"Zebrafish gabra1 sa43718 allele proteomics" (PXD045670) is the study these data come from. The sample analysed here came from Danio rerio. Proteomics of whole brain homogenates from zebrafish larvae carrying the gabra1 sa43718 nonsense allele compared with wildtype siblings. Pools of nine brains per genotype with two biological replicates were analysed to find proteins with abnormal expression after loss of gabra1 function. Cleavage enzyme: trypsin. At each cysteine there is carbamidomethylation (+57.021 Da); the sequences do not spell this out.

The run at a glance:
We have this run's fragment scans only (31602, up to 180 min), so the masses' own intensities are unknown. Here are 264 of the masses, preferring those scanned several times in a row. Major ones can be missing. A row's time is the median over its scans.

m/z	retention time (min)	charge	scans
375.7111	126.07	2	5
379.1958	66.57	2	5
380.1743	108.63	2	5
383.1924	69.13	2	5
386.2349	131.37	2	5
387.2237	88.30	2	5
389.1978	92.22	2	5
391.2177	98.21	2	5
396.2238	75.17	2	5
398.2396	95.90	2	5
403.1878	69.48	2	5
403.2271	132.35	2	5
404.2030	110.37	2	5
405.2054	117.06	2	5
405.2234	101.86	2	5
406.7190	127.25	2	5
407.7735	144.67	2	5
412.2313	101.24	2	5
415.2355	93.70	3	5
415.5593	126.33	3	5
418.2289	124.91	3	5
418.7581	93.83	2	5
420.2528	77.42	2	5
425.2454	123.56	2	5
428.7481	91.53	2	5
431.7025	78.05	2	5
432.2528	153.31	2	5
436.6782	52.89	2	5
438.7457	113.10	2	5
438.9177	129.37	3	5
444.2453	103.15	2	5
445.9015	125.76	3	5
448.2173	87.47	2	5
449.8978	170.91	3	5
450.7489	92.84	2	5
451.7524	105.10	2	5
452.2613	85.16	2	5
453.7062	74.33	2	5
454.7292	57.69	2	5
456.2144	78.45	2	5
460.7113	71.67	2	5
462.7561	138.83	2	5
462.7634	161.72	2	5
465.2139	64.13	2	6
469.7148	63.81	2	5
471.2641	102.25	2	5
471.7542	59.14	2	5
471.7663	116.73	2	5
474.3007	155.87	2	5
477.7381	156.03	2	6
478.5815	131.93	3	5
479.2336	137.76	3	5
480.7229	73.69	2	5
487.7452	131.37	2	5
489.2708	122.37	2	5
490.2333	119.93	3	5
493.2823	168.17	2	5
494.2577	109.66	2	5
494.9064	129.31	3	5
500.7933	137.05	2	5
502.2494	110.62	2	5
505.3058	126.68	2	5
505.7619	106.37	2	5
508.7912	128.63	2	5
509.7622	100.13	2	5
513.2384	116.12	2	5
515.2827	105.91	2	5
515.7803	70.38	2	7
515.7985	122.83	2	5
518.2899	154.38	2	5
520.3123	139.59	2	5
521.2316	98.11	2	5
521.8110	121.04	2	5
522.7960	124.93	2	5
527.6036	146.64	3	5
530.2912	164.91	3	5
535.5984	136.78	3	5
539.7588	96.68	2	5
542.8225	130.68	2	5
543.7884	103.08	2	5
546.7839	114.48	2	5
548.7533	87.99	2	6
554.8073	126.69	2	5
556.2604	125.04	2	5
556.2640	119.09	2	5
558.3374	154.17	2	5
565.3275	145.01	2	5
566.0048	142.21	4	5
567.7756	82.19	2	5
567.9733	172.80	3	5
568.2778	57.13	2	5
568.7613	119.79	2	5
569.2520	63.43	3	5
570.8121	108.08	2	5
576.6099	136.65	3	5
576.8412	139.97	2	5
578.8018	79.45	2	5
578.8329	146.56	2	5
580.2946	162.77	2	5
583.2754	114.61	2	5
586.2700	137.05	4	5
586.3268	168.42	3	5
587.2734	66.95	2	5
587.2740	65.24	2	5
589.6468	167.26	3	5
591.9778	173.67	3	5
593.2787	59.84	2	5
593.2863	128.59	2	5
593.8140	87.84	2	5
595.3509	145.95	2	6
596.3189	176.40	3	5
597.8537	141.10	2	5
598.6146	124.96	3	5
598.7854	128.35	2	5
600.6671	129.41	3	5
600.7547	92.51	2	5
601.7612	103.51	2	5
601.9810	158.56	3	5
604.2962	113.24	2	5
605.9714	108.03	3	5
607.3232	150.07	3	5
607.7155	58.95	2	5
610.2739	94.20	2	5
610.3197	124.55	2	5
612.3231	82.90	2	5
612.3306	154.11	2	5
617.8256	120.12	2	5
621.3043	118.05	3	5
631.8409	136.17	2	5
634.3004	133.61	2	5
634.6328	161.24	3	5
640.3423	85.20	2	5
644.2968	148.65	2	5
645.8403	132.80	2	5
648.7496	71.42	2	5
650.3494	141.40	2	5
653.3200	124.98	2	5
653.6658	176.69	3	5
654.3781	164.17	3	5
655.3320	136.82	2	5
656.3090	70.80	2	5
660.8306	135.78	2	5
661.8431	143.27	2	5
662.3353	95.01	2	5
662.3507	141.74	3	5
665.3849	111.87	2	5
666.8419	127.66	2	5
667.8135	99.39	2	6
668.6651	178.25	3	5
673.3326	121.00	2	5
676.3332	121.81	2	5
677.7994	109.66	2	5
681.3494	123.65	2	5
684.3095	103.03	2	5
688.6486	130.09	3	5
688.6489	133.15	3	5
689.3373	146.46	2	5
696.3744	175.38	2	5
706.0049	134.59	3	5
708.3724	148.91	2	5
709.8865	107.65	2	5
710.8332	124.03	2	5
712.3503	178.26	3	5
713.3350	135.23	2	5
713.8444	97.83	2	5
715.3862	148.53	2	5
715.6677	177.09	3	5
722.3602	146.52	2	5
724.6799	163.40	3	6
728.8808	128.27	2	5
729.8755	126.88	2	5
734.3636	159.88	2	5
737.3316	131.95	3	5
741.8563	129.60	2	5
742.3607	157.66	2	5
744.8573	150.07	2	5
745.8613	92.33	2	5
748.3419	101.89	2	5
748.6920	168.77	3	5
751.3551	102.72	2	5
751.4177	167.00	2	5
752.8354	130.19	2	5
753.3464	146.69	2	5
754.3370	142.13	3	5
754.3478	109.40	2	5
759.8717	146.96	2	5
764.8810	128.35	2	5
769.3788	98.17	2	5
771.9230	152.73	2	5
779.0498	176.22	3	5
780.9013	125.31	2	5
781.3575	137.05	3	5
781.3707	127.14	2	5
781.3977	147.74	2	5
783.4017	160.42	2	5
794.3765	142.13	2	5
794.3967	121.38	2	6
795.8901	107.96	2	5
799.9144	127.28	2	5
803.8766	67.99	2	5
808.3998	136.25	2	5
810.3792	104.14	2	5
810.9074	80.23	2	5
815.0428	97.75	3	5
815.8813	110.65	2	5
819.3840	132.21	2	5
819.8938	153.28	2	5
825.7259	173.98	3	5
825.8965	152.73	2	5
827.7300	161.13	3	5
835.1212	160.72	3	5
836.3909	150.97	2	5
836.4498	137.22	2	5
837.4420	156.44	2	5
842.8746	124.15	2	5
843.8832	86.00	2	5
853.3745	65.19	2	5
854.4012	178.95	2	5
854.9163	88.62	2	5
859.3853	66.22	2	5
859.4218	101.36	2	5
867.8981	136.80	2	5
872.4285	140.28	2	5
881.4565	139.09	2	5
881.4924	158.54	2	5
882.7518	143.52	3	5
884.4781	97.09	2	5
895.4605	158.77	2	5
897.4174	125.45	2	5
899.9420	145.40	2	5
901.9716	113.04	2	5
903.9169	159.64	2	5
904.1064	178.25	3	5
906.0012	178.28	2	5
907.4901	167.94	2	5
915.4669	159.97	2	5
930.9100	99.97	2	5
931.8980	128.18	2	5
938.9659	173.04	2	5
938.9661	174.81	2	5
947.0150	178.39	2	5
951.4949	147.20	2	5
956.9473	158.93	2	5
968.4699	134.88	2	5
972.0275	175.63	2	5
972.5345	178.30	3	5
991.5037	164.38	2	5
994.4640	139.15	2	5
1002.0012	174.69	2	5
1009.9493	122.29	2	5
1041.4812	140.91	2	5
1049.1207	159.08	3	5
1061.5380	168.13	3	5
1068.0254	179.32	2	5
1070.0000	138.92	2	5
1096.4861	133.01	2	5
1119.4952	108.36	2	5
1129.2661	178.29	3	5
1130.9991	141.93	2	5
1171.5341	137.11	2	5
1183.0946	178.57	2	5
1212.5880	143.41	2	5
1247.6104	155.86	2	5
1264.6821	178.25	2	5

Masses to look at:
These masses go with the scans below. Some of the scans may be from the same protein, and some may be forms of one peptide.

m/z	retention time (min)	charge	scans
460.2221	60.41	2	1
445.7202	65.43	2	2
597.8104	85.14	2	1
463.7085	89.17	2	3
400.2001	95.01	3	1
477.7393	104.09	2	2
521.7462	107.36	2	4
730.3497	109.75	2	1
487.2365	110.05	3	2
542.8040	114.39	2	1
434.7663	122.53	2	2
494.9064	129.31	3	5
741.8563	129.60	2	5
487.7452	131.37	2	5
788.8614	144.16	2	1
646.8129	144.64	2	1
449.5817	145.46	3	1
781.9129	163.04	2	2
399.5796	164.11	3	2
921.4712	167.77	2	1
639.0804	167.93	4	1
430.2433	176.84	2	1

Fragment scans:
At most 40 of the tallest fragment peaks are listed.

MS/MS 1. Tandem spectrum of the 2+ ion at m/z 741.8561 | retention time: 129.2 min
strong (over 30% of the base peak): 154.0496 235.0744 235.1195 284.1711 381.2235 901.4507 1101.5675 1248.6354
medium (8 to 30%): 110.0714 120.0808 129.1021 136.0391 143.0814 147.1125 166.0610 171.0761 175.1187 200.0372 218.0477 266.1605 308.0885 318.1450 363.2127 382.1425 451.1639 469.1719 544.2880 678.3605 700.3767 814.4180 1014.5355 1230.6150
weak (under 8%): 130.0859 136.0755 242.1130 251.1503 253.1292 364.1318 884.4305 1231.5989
Identified fragments:
ion	m/z
immonium H	110.07
immonium F	120.08
y1-H2O+	129.10
y1-NH3+	130.09
immonium Y	136.08
y1+	147.11
b2-CH4SO+	171.08
b2+	235.07
PH internal	235.12
y2-H2O+	266.16
y2+	284.17
b3-CH4SO+	318.15
y3-H2O+	363.21
b3-H2O+	364.13
y3+	381.22
b3+	382.14
b4-H2O+	451.16
b4+	469.17
y4+	544.29
y6+	700.38
y7+	814.42
y8-NH3+	884.43
y8+	901.45
y9+	1014.54
y10+	1101.57
y11-H2O+	1230.62
y11-NH3+	1231.60
y11+	1248.64
Shortlist: {"SM[Oxidation]FSLSNGVYPHK": 0.99}
Source protein: Large ribosomal subunit protein eL6 (rpl6, Q567N5)

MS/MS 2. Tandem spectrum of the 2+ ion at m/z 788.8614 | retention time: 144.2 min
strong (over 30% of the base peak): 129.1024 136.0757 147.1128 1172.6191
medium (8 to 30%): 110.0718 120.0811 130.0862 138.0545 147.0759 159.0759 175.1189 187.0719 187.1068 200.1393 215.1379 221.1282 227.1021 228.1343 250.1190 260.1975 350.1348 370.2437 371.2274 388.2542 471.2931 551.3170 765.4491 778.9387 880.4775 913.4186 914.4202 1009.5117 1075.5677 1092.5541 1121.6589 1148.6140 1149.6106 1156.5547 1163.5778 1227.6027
Identified fragments:
ion	m/z
y1-H2O+	129.10
y1-NH3+	130.09
immonium Y	136.08
y1+	147.11
a2+	159.08
b2+	187.07
TI internal	215.14
y2+	260.20
b3+	350.13
y3-H2O+	370.24
y3-NH3+	371.23
y3+	388.25
y4+	551.32
y6+	765.45
y7+	880.48
y8+	1009.51
y9-CH4SO+	1092.55
y9+	1156.55
y10+	1227.60
Shortlist: {"GEYAM[Oxidation]EDTIYQLK": 0.99}
Source protein: Ubiquitin thioesterase (otub1b, F6P1A9)

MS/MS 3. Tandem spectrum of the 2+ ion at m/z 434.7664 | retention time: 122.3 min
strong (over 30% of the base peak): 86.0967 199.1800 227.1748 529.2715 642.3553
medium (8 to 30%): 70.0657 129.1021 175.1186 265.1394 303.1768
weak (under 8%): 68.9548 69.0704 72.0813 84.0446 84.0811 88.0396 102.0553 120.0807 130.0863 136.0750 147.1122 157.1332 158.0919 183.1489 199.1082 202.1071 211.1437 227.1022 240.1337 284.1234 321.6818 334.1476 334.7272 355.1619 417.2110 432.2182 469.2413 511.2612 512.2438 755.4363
Identified fragments:
ion	m/z
immonium P	70.07
immonium E-H2O	84.04
immonium L/I	86.10
immonium E	102.06
y1-NH3+	158.09
y1+	175.12
LP-CO internal	183.15
PE-CO internal	199.11
a2+	199.18
LP internal	211.14
PE internal	227.10
b2+	227.17
y5++	265.14
PEG internal	284.12
y3+	303.18
y6++	321.68
PEGA internal	355.16
y4+	432.22
y5-H2O+	511.26
y5-NH3+	512.24
y5+	529.27
y6+	642.36
y7+	755.44
Shortlist: {"LILPEGAR": 0.99}
Source protein: Dolichyl-diphosphooligosaccharide--protein glycosyltransferase subunit 1 (rpn1, Q8AYB9)

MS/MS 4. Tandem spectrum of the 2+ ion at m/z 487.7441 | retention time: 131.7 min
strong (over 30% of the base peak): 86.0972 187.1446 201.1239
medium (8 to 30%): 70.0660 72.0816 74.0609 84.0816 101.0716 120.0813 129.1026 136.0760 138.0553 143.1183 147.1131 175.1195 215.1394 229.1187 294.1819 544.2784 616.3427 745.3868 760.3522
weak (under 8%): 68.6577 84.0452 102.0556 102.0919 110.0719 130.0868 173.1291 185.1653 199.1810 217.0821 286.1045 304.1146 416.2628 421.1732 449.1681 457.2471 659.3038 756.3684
Identified fragments:
ion	m/z
a1+	74.06
immonium K-NH3	84.08
immonium L/I	86.10
immonium F	120.08
y1-H2O+	129.10
y1-NH3+	130.09
immonium Y	136.08
y1+	147.11
a2+	187.14
b2+	215.14
TD internal	217.08
TDS-H2O internal	286.10
y2+	294.18
TDS internal	304.11
y3+	457.25
y4+	544.28
y5+	659.30
y6+	760.35
Shortlist: {"TLTDSYFK": 0.99}
Source protein: Large ribosomal subunit protein eL6 (rpl6, Q567N5)

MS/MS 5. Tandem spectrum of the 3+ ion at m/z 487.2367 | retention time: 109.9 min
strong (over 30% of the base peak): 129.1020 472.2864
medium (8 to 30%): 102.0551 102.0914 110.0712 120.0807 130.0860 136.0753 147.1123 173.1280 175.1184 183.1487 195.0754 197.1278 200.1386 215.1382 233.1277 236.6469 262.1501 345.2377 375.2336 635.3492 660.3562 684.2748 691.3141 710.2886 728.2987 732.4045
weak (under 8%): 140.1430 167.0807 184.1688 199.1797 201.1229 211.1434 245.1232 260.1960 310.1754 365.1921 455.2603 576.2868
Identified fragments:
ion	m/z
immonium H	110.07
immonium Y	136.08
IS-CO internal	173.13
y1+	175.12
PI-CO internal	183.15
a2+	200.14
IS internal	201.12
PI internal	211.14
y4++	236.65
y2-NH3+	245.12
y2+	262.15
b3+	365.19
y3+	375.23
y4-NH3+	455.26
y4+	472.29
y5+	635.35
b6-H2O+	710.29
b6+	728.30
y6+	732.40
Shortlist: {"NIHM[Oxidation]DTPYPISR": 0.99}
Source protein: Dolichyl-diphosphooligosaccharide--protein glycosyltransferase subunit 1 (rpn1, Q8AYB9)

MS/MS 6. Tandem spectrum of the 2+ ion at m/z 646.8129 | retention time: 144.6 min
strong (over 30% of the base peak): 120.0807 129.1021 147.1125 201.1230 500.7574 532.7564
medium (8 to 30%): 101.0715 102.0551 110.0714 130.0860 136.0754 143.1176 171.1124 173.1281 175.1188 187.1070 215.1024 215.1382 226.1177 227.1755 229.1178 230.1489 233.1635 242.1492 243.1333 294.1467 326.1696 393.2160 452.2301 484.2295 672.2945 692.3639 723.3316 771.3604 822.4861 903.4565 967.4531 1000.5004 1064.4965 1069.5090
Identified fragments:
ion	m/z
immonium Q	101.07
immonium F	120.08
y1-H2O+	129.10
y1-NH3+	130.09
y1+	147.11
DV-CO internal	187.11
a2+	201.12
DV internal	215.10
b2+	229.12
y2-CH4SO+	230.15
y2+	294.15
b3+	326.17
y3+	393.22
y8-CH4SO++	452.23
y8++	484.23
y9-CH4SO++	500.76
y9++	532.76
PPFSQD internal	672.29
y6+	723.33
y8-CH4SO+	903.46
y8+	967.45
y9-CH4SO+	1000.50
y9+	1064.50
Shortlist: {"DIPPFSQDVM[Oxidation]K": 0.99}
Source protein: Dolichyl-diphosphooligosaccharide--protein glycosyltransferase subunit 1 (rpn1, Q8AYB9)

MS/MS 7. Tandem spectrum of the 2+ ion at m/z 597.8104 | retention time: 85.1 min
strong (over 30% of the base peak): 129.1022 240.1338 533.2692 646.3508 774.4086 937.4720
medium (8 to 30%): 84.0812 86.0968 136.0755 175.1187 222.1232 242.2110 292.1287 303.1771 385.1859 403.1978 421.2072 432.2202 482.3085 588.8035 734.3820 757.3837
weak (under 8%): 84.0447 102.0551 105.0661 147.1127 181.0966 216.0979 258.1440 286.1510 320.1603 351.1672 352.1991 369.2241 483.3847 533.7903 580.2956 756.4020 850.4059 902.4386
Identified fragments:
ion	m/z
immonium E-H2O	84.04
immonium K-NH3	84.08
immonium L/I	86.10
a1+	102.06
immonium Y	136.08
y1+	175.12
b2-H2O+	240.13
b2+	258.14
y2-NH3+	286.15
YQ internal	292.13
y2+	303.18
b3-H2O+	403.20
b3+	421.21
y3+	432.22
y4+	533.27
precursor-H2O++	588.80
y5+	646.35
y6-H2O+	756.40
y6-NH3+	757.38
y6+	774.41
y7+	937.47
Shortlist: {"EKYQLTEQR": 0.99}
Source protein: Large ribosomal subunit protein eL6 (rpl6, Q567N5)

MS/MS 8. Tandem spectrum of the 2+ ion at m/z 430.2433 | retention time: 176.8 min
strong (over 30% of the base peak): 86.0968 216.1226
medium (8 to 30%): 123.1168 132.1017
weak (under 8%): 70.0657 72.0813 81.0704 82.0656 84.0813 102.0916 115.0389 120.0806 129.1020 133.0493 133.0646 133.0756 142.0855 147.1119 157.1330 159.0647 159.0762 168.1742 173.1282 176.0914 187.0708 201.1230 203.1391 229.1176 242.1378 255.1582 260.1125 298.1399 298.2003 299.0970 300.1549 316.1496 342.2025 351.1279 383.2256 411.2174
Identified fragments:
ion	m/z
immonium L/I	86.10
y1+	132.10
a2+	201.12
y2+	203.14
b2+	229.12
b3-H2O+	298.14
y3-H2O+	300.15
b3+	316.15
LLD internal	342.20
b4-H2O+	411.22
Shortlist: {"IDSLLDAL": 0.95}
Source protein: Dolichyl-diphosphooligosaccharide--protein glycosyltransferase subunit 1 (rpn1, Q8AYB9)

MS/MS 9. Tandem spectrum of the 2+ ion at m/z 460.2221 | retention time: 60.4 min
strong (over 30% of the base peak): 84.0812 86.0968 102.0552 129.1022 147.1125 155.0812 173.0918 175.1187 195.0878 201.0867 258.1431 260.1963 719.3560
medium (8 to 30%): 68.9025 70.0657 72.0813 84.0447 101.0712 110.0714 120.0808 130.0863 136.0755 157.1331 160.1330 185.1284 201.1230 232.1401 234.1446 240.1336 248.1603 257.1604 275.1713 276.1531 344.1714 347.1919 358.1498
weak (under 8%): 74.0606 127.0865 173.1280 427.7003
Identified fragments:
ion	m/z
immonium E-H2O	84.04
immonium K-NH3	84.08
immonium L/I	86.10
immonium E	102.06
y1-H2O+	129.10
y1-NH3+	130.09
y1+	147.11
a2+	173.09
b2+	201.09
y2-H2O+	258.14
y2+	276.15
y3+	347.19
y7+	719.36
Shortlist: {"AEGSDLAEK": 0.99}
Source protein: Dolichyl-diphosphooligosaccharide--protein glycosyltransferase subunit 1 (rpn1, Q8AYB9)

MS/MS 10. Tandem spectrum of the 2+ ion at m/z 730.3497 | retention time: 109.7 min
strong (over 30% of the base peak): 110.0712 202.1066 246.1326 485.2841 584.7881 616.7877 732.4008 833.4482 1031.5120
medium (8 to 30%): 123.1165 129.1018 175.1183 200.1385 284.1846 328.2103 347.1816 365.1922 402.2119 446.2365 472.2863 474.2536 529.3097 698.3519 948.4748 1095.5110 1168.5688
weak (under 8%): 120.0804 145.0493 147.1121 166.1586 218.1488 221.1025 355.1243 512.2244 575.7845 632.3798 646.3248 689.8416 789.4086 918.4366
The same neutral mass as scan 5, in a different charge state and at about the same time. Recurring here: that scan's b3+, y1+, y4+ and y6+.
Identified fragments:
ion	m/z
immonium H	110.07
y1+	175.12
a2+	200.14
b3-H2O+	347.18
b3+	365.19
y4+	472.29
b4+	512.22
y10-CH4SO++	584.79
y10++	616.79
precursor-CH4SO++	698.35
y6+	732.40
y7+	833.45
y8+	948.47
y9-CH4SO+	1031.51
y9+	1095.51
y10-CH4SO+	1168.57
Shortlist: {"NIHM[Oxidation]DTPYPISR": 0.90}
Source protein: Dolichyl-diphosphooligosaccharide--protein glycosyltransferase subunit 1 (rpn1, Q8AYB9)

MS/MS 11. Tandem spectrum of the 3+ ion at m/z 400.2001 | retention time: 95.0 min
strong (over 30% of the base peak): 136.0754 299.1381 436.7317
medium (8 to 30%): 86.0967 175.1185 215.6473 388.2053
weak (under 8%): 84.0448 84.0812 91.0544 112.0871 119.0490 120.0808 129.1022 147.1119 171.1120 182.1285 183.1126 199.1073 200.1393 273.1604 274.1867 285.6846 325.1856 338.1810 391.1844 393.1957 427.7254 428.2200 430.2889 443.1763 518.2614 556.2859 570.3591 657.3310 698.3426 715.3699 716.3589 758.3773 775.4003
Identified fragments:
ion	m/z
immonium E-H2O	84.04
immonium R-NH3	112.09
immonium Y	136.08
PT-CO internal	171.11
y1+	175.12
PT internal	199.11
y3++	215.65
y4++	273.16
a2+	299.14
y6++	388.21
y7-H2O++	427.73
y7-NH3++	428.22
y3+	430.29
y7++	436.73
PTED internal	443.18
y8++	518.26
y5-NH3+	657.33
PTEDVR internal	698.34
y6-NH3+	758.38
y6+	775.40
Shortlist: {"YYPTEDVRR": 0.99}
Source protein: Large ribosomal subunit protein eL6 (rpl6, Q567N5)

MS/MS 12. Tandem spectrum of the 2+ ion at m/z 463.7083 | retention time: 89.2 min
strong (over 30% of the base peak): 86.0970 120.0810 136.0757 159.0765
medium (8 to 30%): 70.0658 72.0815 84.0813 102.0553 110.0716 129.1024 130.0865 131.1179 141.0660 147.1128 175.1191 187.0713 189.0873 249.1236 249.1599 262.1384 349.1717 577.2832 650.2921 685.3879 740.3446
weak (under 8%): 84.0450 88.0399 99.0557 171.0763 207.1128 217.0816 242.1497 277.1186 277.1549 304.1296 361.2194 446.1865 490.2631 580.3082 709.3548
Identified fragments:
ion	m/z
immonium K-NH3	84.08
immonium L/I	86.10
a1+	88.04
y1-H2O+	129.10
y1-NH3+	130.09
immonium Y	136.08
y1+	147.11
a2+	159.08
b2+	187.07
YI-CO internal	249.16
y2+	262.14
YI internal	277.15
y3+	349.17
y4-H2O+	446.19
y5+	577.28
y6+	740.34
Shortlist: {"DAYIDSDK": 0.99}
Source protein: Dolichyl-diphosphooligosaccharide--protein glycosyltransferase subunit 1 (rpn1, Q8AYB9)

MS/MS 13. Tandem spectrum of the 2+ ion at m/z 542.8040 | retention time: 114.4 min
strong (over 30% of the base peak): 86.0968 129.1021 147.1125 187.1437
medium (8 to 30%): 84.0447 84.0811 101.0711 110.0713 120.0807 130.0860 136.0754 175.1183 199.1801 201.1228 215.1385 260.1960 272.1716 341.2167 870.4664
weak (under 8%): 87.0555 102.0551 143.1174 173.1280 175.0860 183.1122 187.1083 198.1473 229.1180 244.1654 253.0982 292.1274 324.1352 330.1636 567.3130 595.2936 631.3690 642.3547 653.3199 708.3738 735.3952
Identified fragments:
ion	m/z
immonium K-NH3	84.08
immonium L/I	86.10
immonium H	110.07
y1-H2O+	129.10
y1-NH3+	130.09
y1+	147.11
a2+	187.14
y2-NH3+	201.12
b2+	215.14
LD internal	229.12
b3+	330.16
y6+	642.35
y8+	870.47
Shortlist: {"TLDLSSHLAK": 0.90}
Source protein: Dolichyl-diphosphooligosaccharide--protein glycosyltransferase subunit 1 (rpn1, Q8AYB9)

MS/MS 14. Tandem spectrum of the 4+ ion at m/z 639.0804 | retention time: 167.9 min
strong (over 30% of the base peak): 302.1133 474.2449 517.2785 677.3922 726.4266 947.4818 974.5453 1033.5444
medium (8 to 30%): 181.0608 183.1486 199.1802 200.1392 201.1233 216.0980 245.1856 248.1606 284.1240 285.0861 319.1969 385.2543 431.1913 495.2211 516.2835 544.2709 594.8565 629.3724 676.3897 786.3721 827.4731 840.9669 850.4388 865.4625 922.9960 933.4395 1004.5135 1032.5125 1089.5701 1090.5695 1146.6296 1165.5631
Identified fragments:
ion	m/z
y4-NH3++	201.12
b2+	216.10
y2+	248.16
y3+	319.20
y11++	594.86
y15++	840.97
Shortlist: {"SQDELHYTYLDTFGRPVLVATK": 0.60, "anything else": 0.40}
Source protein: Dolichyl-diphosphooligosaccharide--protein glycosyltransferase subunit 1 (rpn1, Q8AYB9), if the peptide is right

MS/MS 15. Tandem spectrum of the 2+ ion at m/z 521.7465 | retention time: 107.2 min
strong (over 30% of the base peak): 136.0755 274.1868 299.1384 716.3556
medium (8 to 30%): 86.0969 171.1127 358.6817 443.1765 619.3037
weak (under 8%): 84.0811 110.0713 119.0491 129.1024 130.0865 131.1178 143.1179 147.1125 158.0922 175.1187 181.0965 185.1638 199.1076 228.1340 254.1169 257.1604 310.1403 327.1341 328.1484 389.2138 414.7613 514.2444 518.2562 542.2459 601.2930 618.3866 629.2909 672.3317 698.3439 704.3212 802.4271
Against scan 11, this peptide measures about 156.10 Da lighter. The peaks in common include scan 11's y1+. Shifted by that mass, divided by the ion's charge: that scan's y3+ to 274.19 (y2+ here), y6+ to 619.30 (y5+ here), y7++ to 358.68 (y6++ here).
Identified fragments:
ion	m/z
immonium Y	136.08
y1-NH3+	158.09
PT-CO internal	171.11
y1+	175.12
PT-H2O internal	181.10
PT internal	199.11
y2-NH3+	257.16
y2+	274.19
a2+	299.14
PTE-H2O internal	310.14
b2+	327.13
PTE internal	328.15
y6++	358.68
y3+	389.21
PTED internal	443.18
y4+	518.26
PTEDV internal	542.25
y5-H2O+	601.29
y5+	619.30
y6-H2O+	698.34
y6+	716.36
Shortlist: {"YYPTEDVR": 0.99}
Source protein: Large ribosomal subunit protein eL6 (rpl6, Q567N5)

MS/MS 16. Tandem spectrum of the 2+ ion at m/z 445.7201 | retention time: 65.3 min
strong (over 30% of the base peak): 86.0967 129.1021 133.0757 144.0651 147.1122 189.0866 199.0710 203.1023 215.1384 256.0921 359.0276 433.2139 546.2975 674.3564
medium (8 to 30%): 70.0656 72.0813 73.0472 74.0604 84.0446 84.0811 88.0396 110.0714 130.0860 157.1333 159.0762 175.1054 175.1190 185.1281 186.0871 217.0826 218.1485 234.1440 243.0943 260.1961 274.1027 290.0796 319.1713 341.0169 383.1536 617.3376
Identified fragments:
ion	m/z
immonium T	74.06
immonium L/I	86.10
a1+	88.04
AL-CO internal	157.13
TG internal	159.08
y1+	175.12
AL internal	185.13
a2+	189.09
b2-H2O+	199.07
b2+	217.08
b3-H2O+	256.09
b3+	274.10
y3+	319.17
y4+	433.21
y5+	546.30
y6+	617.34
y7+	674.36
Shortlist: {"DTGALNSGR": 0.99}
Source protein: Dolichyl-diphosphooligosaccharide--protein glycosyltransferase subunit 1 (rpn1, Q8AYB9)

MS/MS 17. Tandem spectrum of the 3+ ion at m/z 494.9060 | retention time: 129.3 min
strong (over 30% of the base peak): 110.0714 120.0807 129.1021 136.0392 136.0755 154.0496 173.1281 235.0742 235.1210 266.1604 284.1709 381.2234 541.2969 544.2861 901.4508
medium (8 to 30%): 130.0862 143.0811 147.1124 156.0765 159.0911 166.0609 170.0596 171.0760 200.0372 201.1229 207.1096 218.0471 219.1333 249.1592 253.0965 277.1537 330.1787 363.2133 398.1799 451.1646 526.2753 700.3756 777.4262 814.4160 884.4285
Same neutral mass as scan 1, at another charge and at about the same time. The peaks in common include scan 1's b2+, y1+, y2+, y3+, y4+, y6+, y7+ and y8+.
Identified fragments:
ion	m/z
immonium H	110.07
immonium F	120.08
y1-H2O+	129.10
y1-NH3+	130.09
immonium Y	136.08
y1+	147.11
b2-CH4SO+	171.08
SL-CO internal	173.13
SL internal	201.12
b2+	235.07
y2-H2O+	266.16
y2+	284.17
y3-H2O+	363.21
y3+	381.22
YPH internal	398.18
b4-H2O+	451.16
y4-H2O+	526.28
y4+	544.29
y6+	700.38
y7+	814.42
y8-NH3+	884.43
y8+	901.45
Shortlist: {"SM[Oxidation]FSLSNGVYPHK": 0.99}
Source protein: Large ribosomal subunit protein eL6 (rpl6, Q567N5)

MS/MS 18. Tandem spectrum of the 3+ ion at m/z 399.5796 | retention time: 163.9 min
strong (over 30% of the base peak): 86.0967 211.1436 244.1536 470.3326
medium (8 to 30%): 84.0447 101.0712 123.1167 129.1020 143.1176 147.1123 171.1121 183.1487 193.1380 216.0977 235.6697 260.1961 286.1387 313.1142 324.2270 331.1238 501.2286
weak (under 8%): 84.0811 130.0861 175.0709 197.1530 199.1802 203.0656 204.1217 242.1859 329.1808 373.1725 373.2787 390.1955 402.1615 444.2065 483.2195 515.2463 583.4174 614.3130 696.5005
Identified fragments:
ion	m/z
immonium Q-NH3	84.04
immonium K-NH3	84.08
immonium L/I	86.10
immonium Q	101.07
y1-H2O+	129.10
y1-NH3+	130.09
a2+	143.12
y1+	147.11
b2+	171.11
DS-CO internal	175.07
LP-CO internal	183.15
DS internal	203.07
LP internal	211.14
SQ internal	216.10
y4++	235.67
y2-H2O+	242.19
y2+	260.20
b3+	286.14
DSQ-H2O internal	313.11
LLP internal	324.23
SQL internal	329.18
DSQ internal	331.12
b4+	373.17
y3+	373.28
DSQL internal	444.21
y4+	470.33
b5-H2O+	483.22
b5+	501.23
y5+	583.42
b6+	614.31
y6+	696.50
Shortlist: {"AVDSQLLPLIK": 0.99}
Source protein: Large ribosomal subunit protein eL6 (rpl6, Q567N5)

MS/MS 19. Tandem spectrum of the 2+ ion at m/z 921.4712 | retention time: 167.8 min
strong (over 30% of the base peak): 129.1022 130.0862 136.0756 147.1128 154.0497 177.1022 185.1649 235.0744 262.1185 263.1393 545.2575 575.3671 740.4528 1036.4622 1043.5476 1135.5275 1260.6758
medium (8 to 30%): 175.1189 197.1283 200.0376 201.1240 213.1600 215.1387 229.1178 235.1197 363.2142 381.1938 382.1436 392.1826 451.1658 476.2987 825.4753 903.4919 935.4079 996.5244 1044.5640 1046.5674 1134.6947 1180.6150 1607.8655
Relative to scan 1, this peptide measures about 359.23 Da heavier. Shared peaks include that scan's b2+ and b3+. Moved by the same mass: scan 1's y3+ to 740.45 (y6+ here), y8+ to 1260.68 (y11+ here), y11+ to 1607.87 (y14+ here).
Identified fragments:
ion	m/z
immonium Y	136.08
b2+	235.07
PHK internal	363.21
b3+	382.14
b4-H2O+	451.17
PHKL internal	476.30
PHKLV internal	575.37
y6+	740.45
y11+	1260.68
y14+	1607.87
Shortlist: {"SM[Oxidation]FSLSNGVYPHKLVF": 0.90}
Source protein: Large ribosomal subunit protein eL6 (rpl6, Q567N5)

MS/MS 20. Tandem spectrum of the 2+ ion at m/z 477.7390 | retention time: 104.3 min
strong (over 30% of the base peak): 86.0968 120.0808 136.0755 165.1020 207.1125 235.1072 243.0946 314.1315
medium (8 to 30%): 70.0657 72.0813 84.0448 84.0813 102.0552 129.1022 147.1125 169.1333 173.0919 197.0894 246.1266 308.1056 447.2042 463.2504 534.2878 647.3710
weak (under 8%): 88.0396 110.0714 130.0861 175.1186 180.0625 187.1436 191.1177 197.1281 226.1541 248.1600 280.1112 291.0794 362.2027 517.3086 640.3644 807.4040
Identified fragments:
ion	m/z
immonium K-NH3	84.08
immonium L/I	86.10
immonium F	120.08
y1-H2O+	129.10
y1-NH3+	130.09
y1+	147.11
y2+	248.16
a2+	280.11
b2+	308.11
y3+	362.20
y4+	463.25
y5+	534.29
y6+	647.37
y7+	807.40
Shortlist: {"FCIATNTK": 0.99}
Source protein: Large ribosomal subunit protein eL6 (rpl6, Q567N5)

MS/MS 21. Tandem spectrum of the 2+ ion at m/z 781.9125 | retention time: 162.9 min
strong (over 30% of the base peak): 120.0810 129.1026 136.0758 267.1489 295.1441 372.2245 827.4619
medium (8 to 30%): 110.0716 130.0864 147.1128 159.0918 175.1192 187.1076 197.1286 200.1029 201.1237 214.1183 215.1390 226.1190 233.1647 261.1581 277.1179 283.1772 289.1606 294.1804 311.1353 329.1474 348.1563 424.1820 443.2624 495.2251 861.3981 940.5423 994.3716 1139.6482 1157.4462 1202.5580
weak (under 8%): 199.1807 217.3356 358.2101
Identified fragments:
ion	m/z
immonium F	120.08
y1-H2O+	129.10
y1-NH3+	130.09
y1+	147.11
AQ internal	200.10
y2-NH3+	201.12
APG internal	226.12
a2+	267.15
FE internal	277.12
b2+	295.14
EAQ-H2O internal	311.14
EAQ internal	329.15
FEA internal	348.16
y4+	372.22
b3+	424.18
y5+	443.26
b4+	495.23
y9+	827.46
y10+	940.54
y12+	1139.65
Shortlist: {"FFEAQLPSSLAPGAK": 0.99}
Source protein: Dolichyl-diphosphooligosaccharide--protein glycosyltransferase subunit 1 (rpn1, Q8AYB9)

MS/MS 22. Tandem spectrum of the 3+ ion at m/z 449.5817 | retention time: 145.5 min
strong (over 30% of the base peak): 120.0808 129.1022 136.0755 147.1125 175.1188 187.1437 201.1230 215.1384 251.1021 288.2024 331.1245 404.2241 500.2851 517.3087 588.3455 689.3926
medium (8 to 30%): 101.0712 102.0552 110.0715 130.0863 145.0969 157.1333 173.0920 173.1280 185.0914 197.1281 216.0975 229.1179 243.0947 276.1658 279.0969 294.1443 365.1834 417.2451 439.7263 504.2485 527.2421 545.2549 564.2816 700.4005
Identified fragments:
ion	m/z
immonium Q	101.07
TA-CO internal	145.10
TA internal	173.09
y1+	175.12
a2+	187.14
b2-H2O+	197.13
DI-CO internal	201.12
b2+	215.14
TN internal	216.10
DI internal	229.12
y2+	276.17
TND internal	331.12
y3+	404.22
y4-NH3+	500.29
y4+	517.31
b5-H2O+	527.24
b5+	545.25
y5+	588.35
y6+	689.39
Shortlist: {"TLTNDITALQTR": 0.99}
Source protein: Dolichyl-diphosphooligosaccharide--protein glycosyltransferase subunit 1 (rpn1, Q8AYB9)

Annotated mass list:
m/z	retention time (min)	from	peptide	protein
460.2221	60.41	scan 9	AEGSDLAEK	rpn1
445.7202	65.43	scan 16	DTGALNSGR	rpn1
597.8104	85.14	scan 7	EKYQLTEQR	rpl6
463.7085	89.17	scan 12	DAYIDSDK	rpn1
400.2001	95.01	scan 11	YYPTEDVRR	rpl6
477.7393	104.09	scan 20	FCIATNTK	rpl6
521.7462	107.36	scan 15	YYPTEDVR	rpl6
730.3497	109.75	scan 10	NIHM[Oxidation]DTPYPISR	rpn1
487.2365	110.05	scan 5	NIHM[Oxidation]DTPYPISR	rpn1
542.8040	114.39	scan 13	TLDLSSHLAK	rpn1
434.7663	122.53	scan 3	LILPEGAR	rpn1
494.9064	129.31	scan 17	SM[Oxidation]FSLSNGVYPHK	rpl6
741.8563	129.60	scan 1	SM[Oxidation]FSLSNGVYPHK	rpl6
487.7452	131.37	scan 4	TLTDSYFK	rpl6
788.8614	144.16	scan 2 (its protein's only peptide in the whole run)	GEYAM[Oxidation]EDTIYQLK	otub1b (rests on one peptide)
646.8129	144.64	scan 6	DIPPFSQDVM[Oxidation]K	rpn1
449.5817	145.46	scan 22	TLTNDITALQTR	rpn1
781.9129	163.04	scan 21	FFEAQLPSSLAPGAK	rpn1
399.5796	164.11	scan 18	AVDSQLLPLIK	rpl6
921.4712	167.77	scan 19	SM[Oxidation]FSLSNGVYPHKLVF	rpl6
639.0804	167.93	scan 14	SQDELHYTYLDTFGRPVLVATK (uncertain)	rpn1, if the peptide is right
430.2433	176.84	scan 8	IDSLLDAL	rpn1

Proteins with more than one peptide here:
- Scans 1, 4, 7, 11, 15, 17, 18, 19 and 20: 8 peptides of Large ribosomal subunit protein eL6 (rpl6, Q567N5). These scans cover residues 92-100, 170-177, 188-195, 215-223, 229-239 and 250-265 of its 265 residues.
- Scans 3, 5, 6, 8, 9, 10, 12, 13, 16, 21 and 22: 10 peptides of Dolichyl-diphosphooligosaccharide--protein glycosyltransferase subunit 1 (rpn1, Q8AYB9). These scans cover residues 33-42, 103-117, 196-206, 363-382, 499-507, 516-527, 530-538, 571-578 and 591-598 of its 598 residues. Scan 14 may belong here too.